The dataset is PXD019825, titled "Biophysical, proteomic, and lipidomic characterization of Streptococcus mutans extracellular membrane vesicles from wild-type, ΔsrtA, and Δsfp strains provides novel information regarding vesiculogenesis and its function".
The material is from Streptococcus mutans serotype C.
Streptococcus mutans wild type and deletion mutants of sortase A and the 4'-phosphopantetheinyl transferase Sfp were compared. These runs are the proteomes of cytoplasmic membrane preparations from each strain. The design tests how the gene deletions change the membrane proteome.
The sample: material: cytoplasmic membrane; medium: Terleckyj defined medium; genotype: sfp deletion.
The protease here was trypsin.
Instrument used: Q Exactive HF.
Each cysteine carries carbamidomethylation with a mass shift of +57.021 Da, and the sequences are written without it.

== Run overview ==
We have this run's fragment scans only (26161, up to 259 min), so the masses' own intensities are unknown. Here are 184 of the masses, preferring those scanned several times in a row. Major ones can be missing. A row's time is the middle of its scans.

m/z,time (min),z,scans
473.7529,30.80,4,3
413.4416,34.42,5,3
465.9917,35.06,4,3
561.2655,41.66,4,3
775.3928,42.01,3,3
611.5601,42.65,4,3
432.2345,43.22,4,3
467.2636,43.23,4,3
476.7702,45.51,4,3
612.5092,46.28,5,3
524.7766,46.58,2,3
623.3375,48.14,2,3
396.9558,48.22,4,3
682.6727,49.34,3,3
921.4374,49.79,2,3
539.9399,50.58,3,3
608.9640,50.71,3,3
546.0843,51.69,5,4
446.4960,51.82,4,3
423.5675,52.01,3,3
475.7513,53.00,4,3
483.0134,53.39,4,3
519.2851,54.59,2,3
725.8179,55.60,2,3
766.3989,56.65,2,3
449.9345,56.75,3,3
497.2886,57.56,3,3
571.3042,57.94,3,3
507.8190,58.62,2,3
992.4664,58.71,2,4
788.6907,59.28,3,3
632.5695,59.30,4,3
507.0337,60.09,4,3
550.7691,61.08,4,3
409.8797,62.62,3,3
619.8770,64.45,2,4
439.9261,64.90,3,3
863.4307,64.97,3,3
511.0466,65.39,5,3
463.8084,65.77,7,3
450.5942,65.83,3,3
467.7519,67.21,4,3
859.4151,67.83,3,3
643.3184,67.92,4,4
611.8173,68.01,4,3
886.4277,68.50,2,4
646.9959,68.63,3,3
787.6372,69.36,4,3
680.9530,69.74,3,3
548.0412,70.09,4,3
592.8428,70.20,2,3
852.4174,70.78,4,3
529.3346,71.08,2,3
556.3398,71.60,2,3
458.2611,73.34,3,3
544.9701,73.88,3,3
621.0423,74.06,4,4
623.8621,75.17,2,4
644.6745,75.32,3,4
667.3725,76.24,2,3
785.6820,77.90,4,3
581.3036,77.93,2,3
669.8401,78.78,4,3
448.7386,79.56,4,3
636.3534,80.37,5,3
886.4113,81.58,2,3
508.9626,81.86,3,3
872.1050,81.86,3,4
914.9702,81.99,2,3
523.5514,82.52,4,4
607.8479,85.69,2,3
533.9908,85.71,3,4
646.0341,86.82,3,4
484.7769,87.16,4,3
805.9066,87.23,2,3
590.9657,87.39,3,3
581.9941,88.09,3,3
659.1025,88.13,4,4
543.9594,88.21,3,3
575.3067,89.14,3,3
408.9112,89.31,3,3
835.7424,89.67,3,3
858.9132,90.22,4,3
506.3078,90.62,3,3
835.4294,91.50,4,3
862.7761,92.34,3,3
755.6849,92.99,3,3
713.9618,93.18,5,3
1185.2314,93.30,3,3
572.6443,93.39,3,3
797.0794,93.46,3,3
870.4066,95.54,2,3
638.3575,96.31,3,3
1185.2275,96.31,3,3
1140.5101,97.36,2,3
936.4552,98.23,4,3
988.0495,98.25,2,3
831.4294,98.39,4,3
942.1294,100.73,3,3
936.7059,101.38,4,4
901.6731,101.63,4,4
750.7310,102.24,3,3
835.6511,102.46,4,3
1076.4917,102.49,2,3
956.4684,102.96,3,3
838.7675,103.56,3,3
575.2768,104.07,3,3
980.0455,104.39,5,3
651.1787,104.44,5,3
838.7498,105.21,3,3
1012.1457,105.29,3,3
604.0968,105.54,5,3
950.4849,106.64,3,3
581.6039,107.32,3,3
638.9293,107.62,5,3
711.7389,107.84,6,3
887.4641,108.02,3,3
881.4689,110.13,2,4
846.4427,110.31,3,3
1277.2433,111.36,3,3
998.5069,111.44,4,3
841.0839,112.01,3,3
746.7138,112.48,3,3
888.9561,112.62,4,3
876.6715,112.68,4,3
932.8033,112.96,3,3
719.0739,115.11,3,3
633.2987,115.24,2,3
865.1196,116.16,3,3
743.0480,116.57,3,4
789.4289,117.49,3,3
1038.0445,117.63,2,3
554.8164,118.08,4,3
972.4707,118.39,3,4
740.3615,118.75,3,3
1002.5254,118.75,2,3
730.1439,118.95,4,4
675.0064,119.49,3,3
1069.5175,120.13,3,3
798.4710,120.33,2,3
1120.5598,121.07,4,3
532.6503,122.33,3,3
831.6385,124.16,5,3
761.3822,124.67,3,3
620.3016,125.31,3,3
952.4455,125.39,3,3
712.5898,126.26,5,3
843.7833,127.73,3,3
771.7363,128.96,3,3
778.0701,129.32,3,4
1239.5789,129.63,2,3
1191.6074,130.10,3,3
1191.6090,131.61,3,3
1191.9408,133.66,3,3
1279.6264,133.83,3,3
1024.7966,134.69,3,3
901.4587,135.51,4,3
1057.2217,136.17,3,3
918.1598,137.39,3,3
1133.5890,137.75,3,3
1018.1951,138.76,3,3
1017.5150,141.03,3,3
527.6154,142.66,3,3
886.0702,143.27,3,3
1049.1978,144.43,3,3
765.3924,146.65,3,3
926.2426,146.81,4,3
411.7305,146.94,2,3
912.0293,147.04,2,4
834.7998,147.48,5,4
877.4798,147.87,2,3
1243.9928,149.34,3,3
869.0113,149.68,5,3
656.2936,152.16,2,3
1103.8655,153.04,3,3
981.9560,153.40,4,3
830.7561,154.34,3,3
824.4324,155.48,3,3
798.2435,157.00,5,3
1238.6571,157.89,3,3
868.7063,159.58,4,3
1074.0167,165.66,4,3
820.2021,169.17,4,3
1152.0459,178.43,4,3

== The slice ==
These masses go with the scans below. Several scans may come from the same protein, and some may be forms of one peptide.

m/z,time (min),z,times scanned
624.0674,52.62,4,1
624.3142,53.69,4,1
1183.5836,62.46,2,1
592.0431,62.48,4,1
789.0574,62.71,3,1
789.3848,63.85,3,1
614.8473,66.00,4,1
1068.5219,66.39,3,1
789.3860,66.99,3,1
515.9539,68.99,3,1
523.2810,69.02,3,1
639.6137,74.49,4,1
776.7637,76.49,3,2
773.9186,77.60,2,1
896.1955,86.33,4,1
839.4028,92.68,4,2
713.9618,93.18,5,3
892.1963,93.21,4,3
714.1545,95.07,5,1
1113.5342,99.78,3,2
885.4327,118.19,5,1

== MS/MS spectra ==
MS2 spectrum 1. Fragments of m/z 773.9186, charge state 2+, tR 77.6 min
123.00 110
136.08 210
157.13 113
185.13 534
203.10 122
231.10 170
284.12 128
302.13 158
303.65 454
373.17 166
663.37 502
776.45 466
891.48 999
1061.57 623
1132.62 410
Putative peptide: IATEAGIN(deam)LSSLTQK
How sure: 0.90
Source protein: Levansucrase (ftf, P11701)
Ions assigned: 157.13 (a2); 185.13 (b2); 203.10 (internal TE-28); 231.10 (internal TE); 284.12 (internal ATE-18); 302.13 (internal ATE); 373.17 (internal ATEA); 663.37 (y6); 776.45 (y7); 891.48 (y8); 1132.62 (y11)

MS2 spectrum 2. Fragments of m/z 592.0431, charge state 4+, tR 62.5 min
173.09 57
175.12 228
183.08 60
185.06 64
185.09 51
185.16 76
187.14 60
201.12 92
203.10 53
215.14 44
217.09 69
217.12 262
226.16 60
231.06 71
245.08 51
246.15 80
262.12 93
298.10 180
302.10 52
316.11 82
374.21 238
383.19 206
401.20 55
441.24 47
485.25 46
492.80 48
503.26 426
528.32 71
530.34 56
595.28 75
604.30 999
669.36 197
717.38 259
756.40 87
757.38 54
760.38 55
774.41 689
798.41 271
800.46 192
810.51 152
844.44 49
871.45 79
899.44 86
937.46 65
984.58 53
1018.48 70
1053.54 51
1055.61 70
Putative peptide: EADITTPKNTIDEYGLTEQAR
How sure: 0.90
Source protein: Levansucrase (ftf, P11701)
Ions assigned: 173.09 (a2); 175.12 (y1); 183.08 (b2-18); 185.09 (internal TT-18); 187.14 (internal IT-28); 203.10 (internal TT); 215.14 (internal IT); 226.16 (internal PK); 245.08 (internal DE); 246.15 (y2); 298.10 (b3-18); 316.11 (b3); 374.21 (y3); 401.20 (internal ADIT); 441.24 (internal TPKN); 485.25 (y4-18); 503.26 (y4); 604.30 (y5); 669.36 (internal PKNTID); 717.38 (y6); 756.40 (y7-18); 757.38 (y7-17); 774.41 (y7)

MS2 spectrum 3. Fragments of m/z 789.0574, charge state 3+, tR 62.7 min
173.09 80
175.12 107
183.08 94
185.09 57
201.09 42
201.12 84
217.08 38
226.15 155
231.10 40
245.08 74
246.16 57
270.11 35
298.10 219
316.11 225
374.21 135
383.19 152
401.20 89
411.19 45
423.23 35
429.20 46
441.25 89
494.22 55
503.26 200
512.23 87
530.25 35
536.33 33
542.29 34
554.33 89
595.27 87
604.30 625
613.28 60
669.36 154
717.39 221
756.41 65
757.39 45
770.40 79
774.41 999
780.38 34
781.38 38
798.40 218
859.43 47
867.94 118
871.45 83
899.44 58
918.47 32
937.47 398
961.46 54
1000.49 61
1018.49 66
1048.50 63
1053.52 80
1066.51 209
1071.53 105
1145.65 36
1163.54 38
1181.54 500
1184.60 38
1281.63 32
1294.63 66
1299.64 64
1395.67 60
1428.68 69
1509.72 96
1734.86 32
Same neutral mass as scan 2, in a different charge state and at about the same time. Recurring here: that scan's b3, y1, y2, y3, y4, y5, y6 and y7.
Putative peptide: EADITTPKNTIDEYGLTEQAR
How sure: 0.99
Source protein: Levansucrase (ftf, P11701)
Ions assigned: 173.09 (a2); 175.12 (y1); 183.08 (b2-18); 201.09 (b2); 217.08 (internal DE-28); 226.15 (internal PK); 231.10 (internal TE); 245.08 (internal DE); 246.16 (y2); 298.10 (b3-18); 316.11 (b3); 374.21 (y3); 401.20 (a4); 411.19 (b4-18); 429.20 (b4); 441.25 (internal TPKN); 503.26 (y4); 512.23 (b5-18); 530.25 (b5); 554.33 (internal PKNTI); 604.30 (y5); 613.28 (b6-18); 669.36 (internal PKNTID); 717.39 (y6); 757.39 (y7-17); 774.41 (y7); 859.43 (y15-17^2); 867.94 (y15^2); 918.47 (y16^2); 937.47 (y8); 1048.50 (y9-18); 1053.52 (b10-18); 1066.51 (y9); 1071.53 (b10); 1163.54 (y10-18); 1181.54 (y10); 1281.63 (b12-18); 1294.63 (y11); 1299.64 (b12); 1395.67 (y12); 1428.68 (b13); 1509.72 (y13); 1734.86 (y15)

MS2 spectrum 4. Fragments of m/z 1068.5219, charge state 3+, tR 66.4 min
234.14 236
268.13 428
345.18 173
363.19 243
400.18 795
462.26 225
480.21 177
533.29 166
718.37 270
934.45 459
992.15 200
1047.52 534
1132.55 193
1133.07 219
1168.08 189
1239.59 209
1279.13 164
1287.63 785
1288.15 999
Putative peptide: ETPSTNPAAATVENTDQTTKVITDNAAVESK
How sure: 0.90
Source protein: Levansucrase (ftf, P11701)
Ions assigned: 234.14 (y2); 345.18 (y3-18); 363.19 (y3); 400.18 (internal PSTN); 462.26 (y4); 533.29 (y5); 718.37 (y7); 934.45 (y9); 1047.52 (y10); 1132.55 (y21^2); 1168.08 (y22^2); 1279.13 (y25-17^2); 1287.63 (y25^2)

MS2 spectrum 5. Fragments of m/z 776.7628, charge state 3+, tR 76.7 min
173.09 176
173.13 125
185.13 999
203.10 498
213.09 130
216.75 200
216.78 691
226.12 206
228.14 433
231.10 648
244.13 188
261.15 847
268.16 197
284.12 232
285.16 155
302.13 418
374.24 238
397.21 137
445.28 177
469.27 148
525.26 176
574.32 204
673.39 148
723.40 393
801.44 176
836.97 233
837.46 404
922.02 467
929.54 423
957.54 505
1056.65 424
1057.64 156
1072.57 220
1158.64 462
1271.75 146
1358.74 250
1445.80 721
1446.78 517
Putative peptide: IATEAGINLSSLTQKQVEALNK
How sure: 0.99
Source protein: Levansucrase (ftf, P11701)
Ions assigned: 173.09 (internal AT); 185.13 (b2); 203.10 (internal TE-28); 213.09 (internal TE-18); 228.14 (internal IN); 231.10 (internal TE); 244.13 (y2-17); 261.15 (y2); 268.16 (b3-18); 284.12 (internal ATE-18); 285.16 (internal GIN); 302.13 (internal ATE); 374.24 (y3); 397.21 (b4-18); 445.28 (y4); 525.26 (b6-18); 574.32 (y5); 673.39 (y6); 723.40 (y13^2); 801.44 (y7); 836.97 (y15^2); 922.02 (y17^2); 929.54 (y8); 957.54 (y18^2); 1072.57 (y20^2); 1158.64 (y10); 1271.75 (y11); 1358.74 (y12); 1445.80 (y13)

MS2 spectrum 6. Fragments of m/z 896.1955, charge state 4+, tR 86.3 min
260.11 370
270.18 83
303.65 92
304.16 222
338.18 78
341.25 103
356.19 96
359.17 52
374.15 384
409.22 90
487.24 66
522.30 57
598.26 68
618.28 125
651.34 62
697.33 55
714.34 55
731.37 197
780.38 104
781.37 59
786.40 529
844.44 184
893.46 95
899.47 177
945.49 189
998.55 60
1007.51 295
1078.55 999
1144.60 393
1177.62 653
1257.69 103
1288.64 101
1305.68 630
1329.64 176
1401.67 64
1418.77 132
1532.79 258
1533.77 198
Putative peptide: VKLTSDAQTGHQM(ox)TYQEFDKIAQTLIAQDER
How sure: 0.90
Source protein: Levansucrase (ftf, P11701)
Ions assigned: 304.16 (y2); 341.25 (b3); 618.28 (y5); 714.34 (y6-17); 731.37 (y6); 844.44 (y7); 945.49 (y8); 1144.60 (y10); 1257.69 (y11)
Likely also present: MQNLQVANLEEIAYR, 2+, precursor 896.46. Ions: 260.11 (b2); 338.18 (y2); 374.15 (b3); 409.22 (y3); 522.30 (y4); 651.34 (y5); 780.38 (y6); 893.46 (y7); 1007.51 (y8); 1078.55 (y9); 1177.62 (y10); 1305.68 (y11); 1418.77 (y12); 1532.79 (y13)

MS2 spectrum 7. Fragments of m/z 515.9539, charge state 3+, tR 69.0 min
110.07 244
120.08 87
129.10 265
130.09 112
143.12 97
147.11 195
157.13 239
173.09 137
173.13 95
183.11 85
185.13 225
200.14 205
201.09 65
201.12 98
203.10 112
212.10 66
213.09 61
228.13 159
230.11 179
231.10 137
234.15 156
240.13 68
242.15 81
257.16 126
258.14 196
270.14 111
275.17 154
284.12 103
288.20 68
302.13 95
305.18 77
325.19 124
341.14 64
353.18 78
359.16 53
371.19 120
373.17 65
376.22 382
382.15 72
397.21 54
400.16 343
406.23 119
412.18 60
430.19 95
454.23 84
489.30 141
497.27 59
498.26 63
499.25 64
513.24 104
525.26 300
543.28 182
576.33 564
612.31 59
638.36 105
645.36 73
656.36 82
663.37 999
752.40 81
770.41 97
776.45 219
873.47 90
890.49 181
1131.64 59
Against scan 1, the neutral mass is about 0.98 Da lighter. The peaks in common include that scan's b2, y6 and y7. Moved by the same mass: scan 1's y8 to 890.49, y11 to 1131.64.
Putative peptide: IATEAGINLSSLTQK
How sure: 0.99
Source protein: Levansucrase (ftf, P11701)
Ions assigned: 129.10 (y1-18); 130.09 (y1-17); 147.11 (y1); 157.13 (a2); 173.09 (internal AT); 173.13 (internal LS-28); 183.11 (internal LS-18); 185.13 (b2); 200.14 (internal IN-28); 201.09 (internal EA); 201.12 (internal LS); 203.10 (internal TE-28); 212.10 (internal TQ-18); 213.09 (internal TE-18); 228.13 (internal IN); 230.11 (internal TQ); 231.10 (internal TE); 242.15 (internal AGI); 257.16 (y2-18); 258.14 (y2-17); 275.17 (y2); 284.12 (internal ATE-18); 302.13 (internal ATE); 359.16 (internal TEAG); 371.19 (internal EAGI); 373.17 (internal ATEA); 376.22 (y3); 397.21 (b4-18); 489.30 (y4); 525.26 (b6-18); 543.28 (b6); 576.33 (y5); 638.36 (b7-18); 645.36 (y6-18); 656.36 (b7); 663.37 (y6); 752.40 (b8-18); 770.41 (b8); 776.45 (y7); 873.47 (y8-17); 890.49 (y8); 1131.64 (y11)
Likely also present: DFHIVAETGIHARPATLLVQTASK, 5+, precursor 515.89. Ions: 234.15 (y2); 305.18 (y3); 400.16 (b3); 406.23 (y4); 513.24 (b4); 612.31 (b5)

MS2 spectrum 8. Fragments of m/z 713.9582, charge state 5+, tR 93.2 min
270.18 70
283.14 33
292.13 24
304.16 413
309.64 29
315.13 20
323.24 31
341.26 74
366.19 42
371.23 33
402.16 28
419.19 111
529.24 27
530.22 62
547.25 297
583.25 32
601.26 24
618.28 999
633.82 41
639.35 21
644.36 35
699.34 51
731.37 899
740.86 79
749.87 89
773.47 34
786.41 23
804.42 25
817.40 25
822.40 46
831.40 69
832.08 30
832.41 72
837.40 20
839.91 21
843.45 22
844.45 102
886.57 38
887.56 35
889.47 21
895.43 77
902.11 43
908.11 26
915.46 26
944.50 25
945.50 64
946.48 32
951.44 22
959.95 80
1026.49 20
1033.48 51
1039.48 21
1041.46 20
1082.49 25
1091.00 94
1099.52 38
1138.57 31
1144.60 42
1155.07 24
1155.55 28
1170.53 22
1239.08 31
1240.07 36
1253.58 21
Relative to scan 6, the neutral mass is about 16.00 Da lighter. Recurring here: that scan's b3, y2, y5, y6, y7, y8 and y10.
Putative peptide: VKLTSDAQTGHQMTYQEFDKIAQTLIAQDER
How sure: 0.99
Source protein: Levansucrase (ftf, P11701)
Ions assigned: 292.13 (internal YQ); 304.16 (y2); 309.64 (y5^2); 315.13 (internal DAQ); 323.24 (b3-18); 341.26 (b3); 366.19 (y6^2); 402.16 (y3-17); 419.19 (y3); 529.24 (y4-18); 530.22 (y4-17); 547.25 (y4); 601.26 (y5-17); 618.28 (y5); 633.82 (b12^2); 644.36 (b6); 699.34 (b13^2); 731.37 (y6); 740.86 (b14-18^2); 749.87 (b14^2); 822.40 (b15-18^2); 831.40 (b15^2); 843.45 (b8); 844.45 (y7); 895.43 (b16^2); 908.11 (b24^3); 944.50 (b9); 945.50 (y8); 951.44 (b17-17^2); 959.95 (b17^2); 1033.48 (b18^2); 1082.49 (b19-17^2); 1091.00 (b19^2); 1144.60 (y10)

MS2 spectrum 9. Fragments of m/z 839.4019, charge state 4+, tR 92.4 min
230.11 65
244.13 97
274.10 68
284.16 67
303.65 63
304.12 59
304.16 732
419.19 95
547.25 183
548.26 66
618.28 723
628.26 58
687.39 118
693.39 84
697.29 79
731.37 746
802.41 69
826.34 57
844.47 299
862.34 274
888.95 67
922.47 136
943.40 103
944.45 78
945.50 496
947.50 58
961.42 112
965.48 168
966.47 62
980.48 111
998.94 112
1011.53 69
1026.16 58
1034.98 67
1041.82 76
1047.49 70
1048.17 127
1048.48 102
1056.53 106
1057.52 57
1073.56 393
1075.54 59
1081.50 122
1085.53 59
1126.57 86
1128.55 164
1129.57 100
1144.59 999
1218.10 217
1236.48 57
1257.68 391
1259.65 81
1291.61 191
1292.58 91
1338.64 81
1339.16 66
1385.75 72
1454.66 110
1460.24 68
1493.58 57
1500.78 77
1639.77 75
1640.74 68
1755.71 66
Against scan 6, the neutral mass is about 227.17 Da lighter. Recurring here: scan 6's y2, y5, y6, y8, y10 and y11.
Putative peptide: LTSDAQTGHQM(ox)TYQEFDKIAQTLIAQDER
How sure: 0.99
Source protein: Levansucrase (ftf, P11701)
Ions assigned: 230.11 (internal QT); 244.13 (internal DK); 274.10 (internal SDA); 284.16 (b3-18); 304.12 (internal TSD); 304.16 (y2); 419.19 (y3); 547.25 (y4); 618.28 (y5); 693.39 (y12^2); 731.37 (y6); 945.50 (y8); 1047.49 (y27^3); 1056.53 (y9-17); 1073.56 (y9); 1144.59 (y10); 1257.68 (y11)

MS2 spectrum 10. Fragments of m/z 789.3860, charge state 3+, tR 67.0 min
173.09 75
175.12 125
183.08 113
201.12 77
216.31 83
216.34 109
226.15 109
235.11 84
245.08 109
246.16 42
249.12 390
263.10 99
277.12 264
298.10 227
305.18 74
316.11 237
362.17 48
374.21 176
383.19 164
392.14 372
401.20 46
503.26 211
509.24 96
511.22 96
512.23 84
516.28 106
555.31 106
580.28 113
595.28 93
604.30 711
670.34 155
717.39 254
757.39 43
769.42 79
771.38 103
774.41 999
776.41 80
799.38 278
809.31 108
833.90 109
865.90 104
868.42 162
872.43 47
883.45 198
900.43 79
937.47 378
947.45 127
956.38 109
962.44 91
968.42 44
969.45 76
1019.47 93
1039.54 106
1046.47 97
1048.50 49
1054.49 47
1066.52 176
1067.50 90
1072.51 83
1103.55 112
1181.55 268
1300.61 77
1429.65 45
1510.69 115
Relative to scan 3, the neutral mass is about 0.99 Da heavier. The peaks in common include that scan's y3, y4, y5, y6, y7, y8, y9 and y10. Moved by the same mass, divided by the ion's charge: that scan's b10 to 1072.51, b12 to 1300.61, b13 to 1429.65, y13 to 1510.69, y15^2 to 868.42.
Putative peptide: EADITTPKN(deam)TIDEYGLTEQAR
How sure: 0.95
Source protein: Levansucrase (ftf, P11701)
Ions assigned: 173.09 (a2); 175.12 (y1); 183.08 (b2-18); 226.15 (internal PK); 245.08 (internal DE); 246.16 (y2); 298.10 (b3-18); 316.11 (b3); 374.21 (y3); 401.20 (internal ADIT); 503.26 (y4); 512.23 (b5-18); 555.31 (internal PKN(deam)TI); 604.30 (y5); 670.34 (internal PKN(deam)TID); 717.39 (y6); 774.41 (y7); 868.42 (y15^2); 937.47 (y8); 1048.50 (y9-18); 1054.49 (b10-18); 1066.52 (y9); 1072.51 (b10); 1181.55 (y10); 1300.61 (b12); 1429.65 (b13); 1510.69 (y13)

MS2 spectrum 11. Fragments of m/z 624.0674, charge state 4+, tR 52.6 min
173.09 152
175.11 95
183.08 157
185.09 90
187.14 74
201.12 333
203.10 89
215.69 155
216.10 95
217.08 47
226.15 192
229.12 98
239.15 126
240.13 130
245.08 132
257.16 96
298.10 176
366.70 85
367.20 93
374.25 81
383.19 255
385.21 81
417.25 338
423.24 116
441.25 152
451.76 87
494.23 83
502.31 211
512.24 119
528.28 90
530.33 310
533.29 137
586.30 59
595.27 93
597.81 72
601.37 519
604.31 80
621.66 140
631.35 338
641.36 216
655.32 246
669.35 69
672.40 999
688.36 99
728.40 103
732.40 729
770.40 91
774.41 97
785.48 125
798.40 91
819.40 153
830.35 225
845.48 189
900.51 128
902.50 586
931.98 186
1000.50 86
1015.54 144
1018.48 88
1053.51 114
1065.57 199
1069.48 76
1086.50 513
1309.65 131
Against scan 3, the neutral mass is about 128.09 Da heavier. Shifted by that mass: that scan's y2 to 374.25 (y3 here), y3 to 502.31 (y4 here), y4 to 631.35 (y5 here), y5 to 732.40 (y6 here), y6 to 845.48 (y7 here).
Putative peptide: EADITTPKNTIDEYGLTEQARK
How sure: 0.99
Source protein: Levansucrase (ftf, P11701)
Ions assigned: 173.09 (a2); 183.08 (b2-18); 298.10 (b3-18); 366.70 (y6^2); 374.25 (y3); 423.24 (y7^2); 441.25 (internal TPKN); 451.76 (y8^2); 502.31 (y4); 512.24 (b5-18); 533.29 (y9^2); 597.81 (y10^2); 621.66 (y16^3); 631.35 (y5); 655.32 (y11^2); 732.40 (y6); 819.40 (y14^2); 845.48 (y7); 902.50 (y8); 931.98 (y16^2); 1053.51 (b10-18); 1065.57 (y9); 1309.65 (y11)

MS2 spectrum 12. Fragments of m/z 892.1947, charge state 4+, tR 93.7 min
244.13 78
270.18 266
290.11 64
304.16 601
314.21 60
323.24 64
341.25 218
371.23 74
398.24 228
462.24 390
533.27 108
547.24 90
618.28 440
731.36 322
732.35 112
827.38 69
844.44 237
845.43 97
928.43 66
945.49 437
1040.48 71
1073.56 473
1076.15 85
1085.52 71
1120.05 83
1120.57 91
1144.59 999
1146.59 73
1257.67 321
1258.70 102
The same neutral mass as scan 8, in a different charge state. The peaks in common include that scan's b3, y2, y4, y5, y6, y7, y8 and y10.
Putative peptide: VKLTSDAQTGHQMTYQEFDKIAQTLIAQDER
How sure: 0.90
Source protein: Levansucrase (ftf, P11701)
Ions assigned: 244.13 (internal DK); 304.16 (y2); 323.24 (b3-18); 341.25 (b3); 547.24 (y4); 618.28 (y5); 731.36 (y6); 844.44 (y7); 945.49 (y8); 1073.56 (y9); 1120.57 (b11-18); 1144.59 (y10); 1257.67 (y11)

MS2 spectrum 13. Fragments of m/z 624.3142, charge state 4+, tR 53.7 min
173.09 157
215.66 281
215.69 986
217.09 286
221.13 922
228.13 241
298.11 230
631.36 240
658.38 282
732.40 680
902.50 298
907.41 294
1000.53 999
Putative peptide: EADITTPKN(deam)TIDEYGLTEQARK
How sure: 0.35
Other possibilities: EADITTPKNTIDEYGLTEQARK isolated at M+1 (0.25)
A deamidated peptide is hard to tell from a heavier isotope of the unmodified one.
Source protein: Levansucrase (ftf, P11701), if the peptide is right
Ions assigned, assuming the first: 173.09 (a2); 298.11 (b3-18); 631.36 (y5); 732.40 (y6); 902.50 (y8)

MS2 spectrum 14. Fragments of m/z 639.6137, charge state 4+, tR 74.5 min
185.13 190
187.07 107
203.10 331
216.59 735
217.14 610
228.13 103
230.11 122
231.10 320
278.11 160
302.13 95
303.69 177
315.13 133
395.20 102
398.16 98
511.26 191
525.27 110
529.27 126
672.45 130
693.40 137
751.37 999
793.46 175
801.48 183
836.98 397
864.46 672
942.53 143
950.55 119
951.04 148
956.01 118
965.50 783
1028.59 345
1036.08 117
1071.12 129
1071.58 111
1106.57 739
Relative to scan 5, the neutral mass is about 227.16 Da heavier. Recurring here: that scan's b2. Shifted by that mass, divided by the ion's charge: that scan's y4 to 672.45 (y6 here), y5 to 801.48 (y7 here), y13^2 to 836.98 (y15^2 here), y15^2 to 950.55 (y17^2 here), y18^2 to 1071.12 (y20^2 here).
Putative peptide: IATEAGINLSSLTQKQVEALNKVK
How sure: 0.90
Source protein: Levansucrase (ftf, P11701)
Ions assigned: 185.13 (b2); 525.27 (b6-18); 672.45 (y6); 693.40 (y12^2); 793.46 (y14^2); 801.48 (y7); 836.98 (y15^2); 950.55 (y17^2); 1071.12 (y20^2)

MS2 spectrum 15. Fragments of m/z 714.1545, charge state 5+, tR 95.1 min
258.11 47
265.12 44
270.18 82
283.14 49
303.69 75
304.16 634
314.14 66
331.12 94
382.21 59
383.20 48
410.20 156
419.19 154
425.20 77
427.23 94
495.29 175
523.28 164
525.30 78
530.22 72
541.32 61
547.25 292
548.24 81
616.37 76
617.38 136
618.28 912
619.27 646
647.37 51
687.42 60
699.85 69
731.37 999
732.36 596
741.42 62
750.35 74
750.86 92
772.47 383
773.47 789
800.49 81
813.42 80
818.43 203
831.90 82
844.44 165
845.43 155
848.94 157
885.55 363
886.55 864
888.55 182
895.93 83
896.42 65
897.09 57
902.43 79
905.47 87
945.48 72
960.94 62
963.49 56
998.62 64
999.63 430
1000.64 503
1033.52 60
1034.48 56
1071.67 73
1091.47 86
Putative peptide: VKLTSDAQ(deam)TGHQMTYQEFDKIAQTLIAQDER
How sure: 0.35
Other possibilities: VKLTSDAQTGHQ(deam)MTYQEFDKIAQTLIAQDER (0.25); VKLTSDAQTGHQMTYQEFDKIAQTLIAQDER isolated at M+1 (0.10); VKLTSDAQTGHQMTYQ(deam)EFDKIAQTLIAQDER (0.05)
Source protein: Levansucrase (ftf, P11701), if the peptide is right
Ions assigned, assuming the first: 265.12 (y4-18^2); 304.16 (y2); 419.19 (y3); 530.22 (y4-17); 547.25 (y4); 618.28 (y5); 699.85 (b13^2); 731.37 (y6); 750.35 (b14^2); 750.86 (b14^2 isotope); 831.90 (b15^2); 844.44 (b8); 895.93 (b16^2); 945.48 (b9)

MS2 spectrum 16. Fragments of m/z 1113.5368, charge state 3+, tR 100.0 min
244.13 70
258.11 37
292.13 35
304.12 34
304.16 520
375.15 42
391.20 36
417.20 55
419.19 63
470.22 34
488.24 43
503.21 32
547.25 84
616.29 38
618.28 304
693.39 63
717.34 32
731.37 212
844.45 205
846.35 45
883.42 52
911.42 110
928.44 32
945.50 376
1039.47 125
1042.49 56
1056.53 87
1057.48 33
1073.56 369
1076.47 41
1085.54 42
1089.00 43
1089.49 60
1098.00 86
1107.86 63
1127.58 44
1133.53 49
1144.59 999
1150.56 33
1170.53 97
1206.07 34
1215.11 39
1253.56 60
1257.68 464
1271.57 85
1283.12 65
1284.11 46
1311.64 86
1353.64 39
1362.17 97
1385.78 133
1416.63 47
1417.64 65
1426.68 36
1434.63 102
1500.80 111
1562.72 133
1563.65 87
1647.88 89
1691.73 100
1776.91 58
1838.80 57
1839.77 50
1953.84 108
Compared with scan 9, the neutral mass is about 15.99 Da lighter. Shared peaks include scan 9's y4, y5, y6, y8, y9, y10, y11 and y12^2.
Putative peptide: LTSDAQTGHQMTYQEFDKIAQTLIAQDER
How sure: 0.99
Source protein: Levansucrase (ftf, P11701)
Ions assigned: 244.13 (internal DK); 258.11 (internal QE); 292.13 (internal YQ); 304.12 (internal TSD); 304.16 (y2); 375.15 (internal TSDA); 391.20 (internal FDK); 417.20 (b4); 419.19 (y3); 470.22 (b5-18); 488.24 (b5); 547.25 (y4); 616.29 (b6); 618.28 (y5); 693.39 (y12^2); 717.34 (b7); 731.37 (y6); 844.45 (y7); 911.42 (b9); 945.50 (y8); 1039.47 (b10); 1056.53 (y9-17); 1073.56 (y9); 1089.00 (b19-18^2); 1089.49 (b19-17^2); 1098.00 (b19^2); 1107.86 (precursor-17^3); 1127.58 (y10-17); 1133.53 (b20^2); 1144.59 (y10); 1150.56 (y19^2); 1170.53 (b11); 1206.07 (y20-17^2); 1253.56 (b12-18); 1257.68 (y11); 1271.57 (b12); 1283.12 (y21^2); 1311.64 (y22^2); 1353.64 (y23-17^2); 1362.17 (y23^2); 1385.78 (y12); 1416.63 (b13-18); 1417.64 (b13-18 isotope); 1434.63 (b13); 1500.80 (y13); 1647.88 (y14); 1691.73 (b15); 1776.91 (y15); 1838.80 (b16); 1953.84 (b17)

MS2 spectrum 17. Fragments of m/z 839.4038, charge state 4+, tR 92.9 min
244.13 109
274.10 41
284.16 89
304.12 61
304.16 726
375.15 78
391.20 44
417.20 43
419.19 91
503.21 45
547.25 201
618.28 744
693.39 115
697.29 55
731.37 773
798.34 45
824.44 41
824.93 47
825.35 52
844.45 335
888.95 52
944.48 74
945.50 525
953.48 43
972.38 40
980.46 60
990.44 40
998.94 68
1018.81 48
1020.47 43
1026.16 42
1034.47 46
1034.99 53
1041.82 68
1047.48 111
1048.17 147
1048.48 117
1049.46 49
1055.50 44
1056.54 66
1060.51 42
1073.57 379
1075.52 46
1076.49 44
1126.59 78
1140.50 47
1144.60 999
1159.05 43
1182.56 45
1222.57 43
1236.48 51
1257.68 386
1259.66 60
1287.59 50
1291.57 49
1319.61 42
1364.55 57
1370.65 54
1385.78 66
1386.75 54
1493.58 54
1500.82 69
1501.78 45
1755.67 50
Same precursor as scan 9. Shared peaks include that scan's y5, y6, y8, y9, y10, y11, y12^2 and y27^3.
Putative peptide: LTSDAQTGHQM(ox)TYQEFDKIAQTLIAQDER
How sure: 0.99
Source protein: Levansucrase (ftf, P11701)
Ions assigned: 244.13 (internal DK); 274.10 (internal SDA); 284.16 (b3-18); 304.12 (internal TSD); 304.16 (y2); 375.15 (internal TSDA); 391.20 (internal FDK); 417.20 (b4); 419.19 (y3); 547.25 (y4); 618.28 (y5); 693.39 (y12^2); 731.37 (y6); 824.44 (y14^2); 824.93 (y14^2 isotope); 844.45 (y7); 944.48 (y16-17^2); 945.50 (y8); 1047.48 (y27^3); 1049.46 (b18^2); 1056.54 (y9-17); 1073.57 (y9); 1126.59 (y10-18); 1144.60 (y10); 1257.68 (y11); 1319.61 (y22^2); 1385.78 (y12); 1500.82 (y13)

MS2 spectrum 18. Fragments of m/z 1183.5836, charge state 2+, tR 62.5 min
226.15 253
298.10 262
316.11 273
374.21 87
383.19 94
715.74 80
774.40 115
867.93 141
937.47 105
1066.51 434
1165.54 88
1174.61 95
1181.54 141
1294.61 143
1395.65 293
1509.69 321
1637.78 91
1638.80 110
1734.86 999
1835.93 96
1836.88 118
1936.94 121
Putative peptide: EADITTPKNTIDEYGLTEQAR isolated at M+1
How sure: 0.99
Source protein: Levansucrase (ftf, P11701)
Ions assigned: 226.15 (internal PK); 298.10 (b3-18); 316.11 (b3); 374.21 (y3); 774.40 (y7); 867.93 (y15^2); 937.47 (y8); 1066.51 (y9); 1181.54 (y10); 1294.61 (y11); 1395.65 (y12); 1509.69 (y13); 1637.78 (y14); 1638.80 (y14 isotope); 1734.86 (y15); 1835.93 (y16); 1936.94 (y17)

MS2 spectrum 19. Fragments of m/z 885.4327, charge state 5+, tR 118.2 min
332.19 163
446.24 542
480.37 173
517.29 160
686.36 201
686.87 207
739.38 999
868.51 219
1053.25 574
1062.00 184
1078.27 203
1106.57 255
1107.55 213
Putative peptide: LTSDAQTGHQM(ox)TYQEFDKIAQTLIAQDERYAIPYFNAK isolated at M+1
How sure: 0.55
Source protein: Levansucrase (ftf, P11701), if the peptide is right
Ions assigned: 332.19 (y3); 686.36 (y11^2); 686.87 (y11^2 isotope); 739.38 (y6); 1106.57 (y19^2)

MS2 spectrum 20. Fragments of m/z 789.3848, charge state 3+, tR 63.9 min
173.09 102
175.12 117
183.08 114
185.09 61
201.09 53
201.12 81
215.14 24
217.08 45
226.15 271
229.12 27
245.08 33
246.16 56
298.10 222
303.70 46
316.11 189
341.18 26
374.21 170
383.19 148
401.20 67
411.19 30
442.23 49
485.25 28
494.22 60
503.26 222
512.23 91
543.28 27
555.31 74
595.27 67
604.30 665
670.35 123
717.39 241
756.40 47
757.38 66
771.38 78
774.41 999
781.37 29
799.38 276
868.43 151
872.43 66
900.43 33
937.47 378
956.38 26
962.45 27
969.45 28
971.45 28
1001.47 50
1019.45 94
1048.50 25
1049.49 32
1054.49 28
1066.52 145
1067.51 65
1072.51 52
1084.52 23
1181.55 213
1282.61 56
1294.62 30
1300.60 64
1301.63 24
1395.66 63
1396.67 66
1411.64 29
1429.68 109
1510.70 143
Same precursor as scan 10, but 3 min earlier. Recurring here: that scan's y5, y6, y7, y8, y9, y10, y13 and y15^2.
Putative peptide: EADITTPKN(deam)TIDEYGLTEQAR
How sure: 0.95
Source protein: Levansucrase (ftf, P11701)
Ions assigned: 173.09 (a2); 175.12 (y1); 183.08 (b2-18); 201.09 (b2); 201.12 (internal DI-28); 215.14 (internal IT); 217.08 (internal N(deam)T); 226.15 (internal PK); 229.12 (internal DI); 245.08 (internal DE); 246.16 (y2); 298.10 (b3-18); 316.11 (b3); 341.18 (internal PKN(deam)); 374.21 (y3); 401.20 (internal ADIT); 411.19 (b4-18); 442.23 (internal TPKN(deam)); 485.25 (y4-18); 503.26 (y4); 512.23 (b5-18); 555.31 (internal PKN(deam)TI); 604.30 (y5); 717.39 (y6); 756.40 (y7-18); 757.38 (y7-17); 774.41 (y7); 868.43 (y15^2); 937.47 (y8); 1048.50 (y9-18); 1049.49 (y9-17); 1054.49 (b10-18); 1066.52 (y9); 1072.51 (b10); 1181.55 (y10); 1282.61 (b12-18); 1294.62 (y11); 1395.66 (y12); 1396.67 (y12 isotope); 1411.64 (b13-18); 1429.68 (b13); 1510.70 (y13)

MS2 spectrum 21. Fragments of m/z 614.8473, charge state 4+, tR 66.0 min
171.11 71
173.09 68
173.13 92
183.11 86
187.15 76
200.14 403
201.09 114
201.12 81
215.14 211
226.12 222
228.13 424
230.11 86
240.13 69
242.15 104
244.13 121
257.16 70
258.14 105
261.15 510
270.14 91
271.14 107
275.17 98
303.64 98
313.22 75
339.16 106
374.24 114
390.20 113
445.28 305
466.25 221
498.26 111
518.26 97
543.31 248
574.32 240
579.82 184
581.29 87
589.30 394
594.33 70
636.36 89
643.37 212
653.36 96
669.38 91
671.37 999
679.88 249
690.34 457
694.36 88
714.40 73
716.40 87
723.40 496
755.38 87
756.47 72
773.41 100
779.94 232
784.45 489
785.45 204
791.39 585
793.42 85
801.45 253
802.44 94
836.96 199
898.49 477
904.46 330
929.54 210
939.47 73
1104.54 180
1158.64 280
Against scan 5, this peptide measures about 128.09 Da heavier. Shared peaks include that scan's y3, y4, y5, y7, y8, y10, y13^2 and y15^2. Moved by the same mass: that scan's b2 to 313.22 (b3 here).
Putative peptide: KIATEAGINLSSLTQKQVEALNK
How sure: 0.99
Source protein: Levansucrase (ftf, P11701)
Ions assigned: 171.11 (internal GI); 173.09 (internal AT); 173.13 (internal LS-28); 183.11 (internal LS-18); 187.15 (internal LT-28); 200.14 (internal IN-28); 201.09 (internal EA); 201.12 (internal LS); 215.14 (internal LT); 228.13 (internal IN); 230.11 (internal TQ); 242.15 (internal AGI); 244.13 (y2-17); 257.16 (internal QK); 261.15 (y2); 313.22 (b3); 374.24 (y3); 445.28 (y4); 543.31 (b5); 574.32 (y5); 579.82 (y10^2); 653.36 (b7-18); 671.37 (b7); 679.88 (y12^2); 714.40 (y13-18^2); 723.40 (y13^2); 779.94 (y14^2); 784.45 (b8); 801.45 (y7); 836.96 (y15^2); 898.49 (b9); 929.54 (y8); 1158.64 (y10)

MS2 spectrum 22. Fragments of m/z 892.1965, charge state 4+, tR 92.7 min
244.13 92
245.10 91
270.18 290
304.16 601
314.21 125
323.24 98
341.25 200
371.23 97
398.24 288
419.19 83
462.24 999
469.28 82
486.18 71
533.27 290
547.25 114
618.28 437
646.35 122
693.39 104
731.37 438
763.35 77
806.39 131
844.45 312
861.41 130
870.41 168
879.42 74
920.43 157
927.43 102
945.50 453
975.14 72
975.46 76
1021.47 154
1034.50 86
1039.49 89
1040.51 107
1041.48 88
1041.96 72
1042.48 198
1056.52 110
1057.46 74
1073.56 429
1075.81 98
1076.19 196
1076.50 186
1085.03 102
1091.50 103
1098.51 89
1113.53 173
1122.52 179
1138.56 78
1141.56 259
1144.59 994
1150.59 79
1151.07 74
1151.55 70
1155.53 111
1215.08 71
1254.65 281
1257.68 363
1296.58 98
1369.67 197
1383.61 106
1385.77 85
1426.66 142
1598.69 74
Same neutral mass as scan 8, in a different charge state and at about the same time. Shared peaks include that scan's y2, y3, y4, y5, y6, y7, y8 and y10.
Putative peptide: VKLTSDAQTGHQMTYQEFDKIAQTLIAQDER
How sure: 0.99
Source protein: Levansucrase (ftf, P11701)
Ions assigned: 244.13 (internal DK); 304.16 (y2); 323.24 (b3-18); 341.25 (b3); 419.19 (y3); 547.25 (y4); 618.28 (y5); 693.39 (y12^2); 731.37 (y6); 844.45 (y7); 945.50 (y8); 1056.52 (y9-17); 1073.56 (y9); 1085.03 (y18^2); 1113.53 (y29^3); 1141.56 (y19-18^2); 1144.59 (y10); 1257.68 (y11); 1385.77 (y12)

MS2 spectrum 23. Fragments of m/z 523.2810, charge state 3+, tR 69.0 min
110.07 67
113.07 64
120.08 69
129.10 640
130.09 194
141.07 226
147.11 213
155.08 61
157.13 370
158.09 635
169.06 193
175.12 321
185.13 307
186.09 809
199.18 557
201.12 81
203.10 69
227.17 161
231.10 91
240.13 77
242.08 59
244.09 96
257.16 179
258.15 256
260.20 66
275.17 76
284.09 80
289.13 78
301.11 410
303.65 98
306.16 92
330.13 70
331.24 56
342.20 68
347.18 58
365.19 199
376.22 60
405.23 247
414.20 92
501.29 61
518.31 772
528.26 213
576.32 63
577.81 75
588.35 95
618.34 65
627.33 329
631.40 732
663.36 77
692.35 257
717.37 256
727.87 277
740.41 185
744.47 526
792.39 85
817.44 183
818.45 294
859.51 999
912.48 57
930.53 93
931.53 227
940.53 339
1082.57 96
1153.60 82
Putative peptide: none found

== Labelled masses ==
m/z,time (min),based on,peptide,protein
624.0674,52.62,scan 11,EADITTPKNTIDEYGLTEQARK,ftf
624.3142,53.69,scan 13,EADITTPKN(deam)TIDEYGLTEQARK (only a guess),"ftf, if the peptide is right"
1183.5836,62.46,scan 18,EADITTPKNTIDEYGLTEQAR isolated at M+1,ftf
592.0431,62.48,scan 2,EADITTPKNTIDEYGLTEQAR,ftf
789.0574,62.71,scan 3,EADITTPKNTIDEYGLTEQAR,ftf
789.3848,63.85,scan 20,EADITTPKN(deam)TIDEYGLTEQAR,ftf
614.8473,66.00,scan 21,KIATEAGINLSSLTQKQVEALNK,ftf
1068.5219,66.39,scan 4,ETPSTNPAAATVENTDQTTKVITDNAAVESK,ftf
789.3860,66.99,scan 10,EADITTPKN(deam)TIDEYGLTEQAR,ftf
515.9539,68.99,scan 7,IATEAGINLSSLTQK,ftf
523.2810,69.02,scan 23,unknown,-
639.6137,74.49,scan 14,IATEAGINLSSLTQKQVEALNKVK,ftf
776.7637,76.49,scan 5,IATEAGINLSSLTQKQVEALNK,ftf
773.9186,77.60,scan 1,IATEAGIN(deam)LSSLTQK,ftf
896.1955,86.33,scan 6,VKLTSDAQTGHQM(ox)TYQEFDKIAQTLIAQDER,ftf
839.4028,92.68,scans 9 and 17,LTSDAQTGHQM(ox)TYQEFDKIAQTLIAQDER,ftf
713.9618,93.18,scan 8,VKLTSDAQTGHQMTYQEFDKIAQTLIAQDER,ftf
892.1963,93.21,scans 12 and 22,VKLTSDAQTGHQMTYQEFDKIAQTLIAQDER,ftf
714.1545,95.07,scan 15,VKLTSDAQ(deam)TGHQMTYQEFDKIAQTLIAQDER (only a guess),"ftf, if the peptide is right"
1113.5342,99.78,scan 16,LTSDAQTGHQMTYQEFDKIAQTLIAQDER,ftf
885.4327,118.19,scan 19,LTSDAQTGHQM(ox)TYQEFDKIAQTLIAQDERYAIPYFNAK isolated at M+1 (uncertain),"ftf, if the peptide is right"

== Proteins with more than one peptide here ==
- Scans 1, 2, 3, 4, 5, 6, 7, 8, 9, 10, 11, 12, 14, 16, 17, 18, 20, 21 and 22: 9 peptides of Levansucrase (ftf, P11701). These scans cover residues 75-105 and 138-212 of its 795 residues. Scans 13, 15 and 19 may belong here too.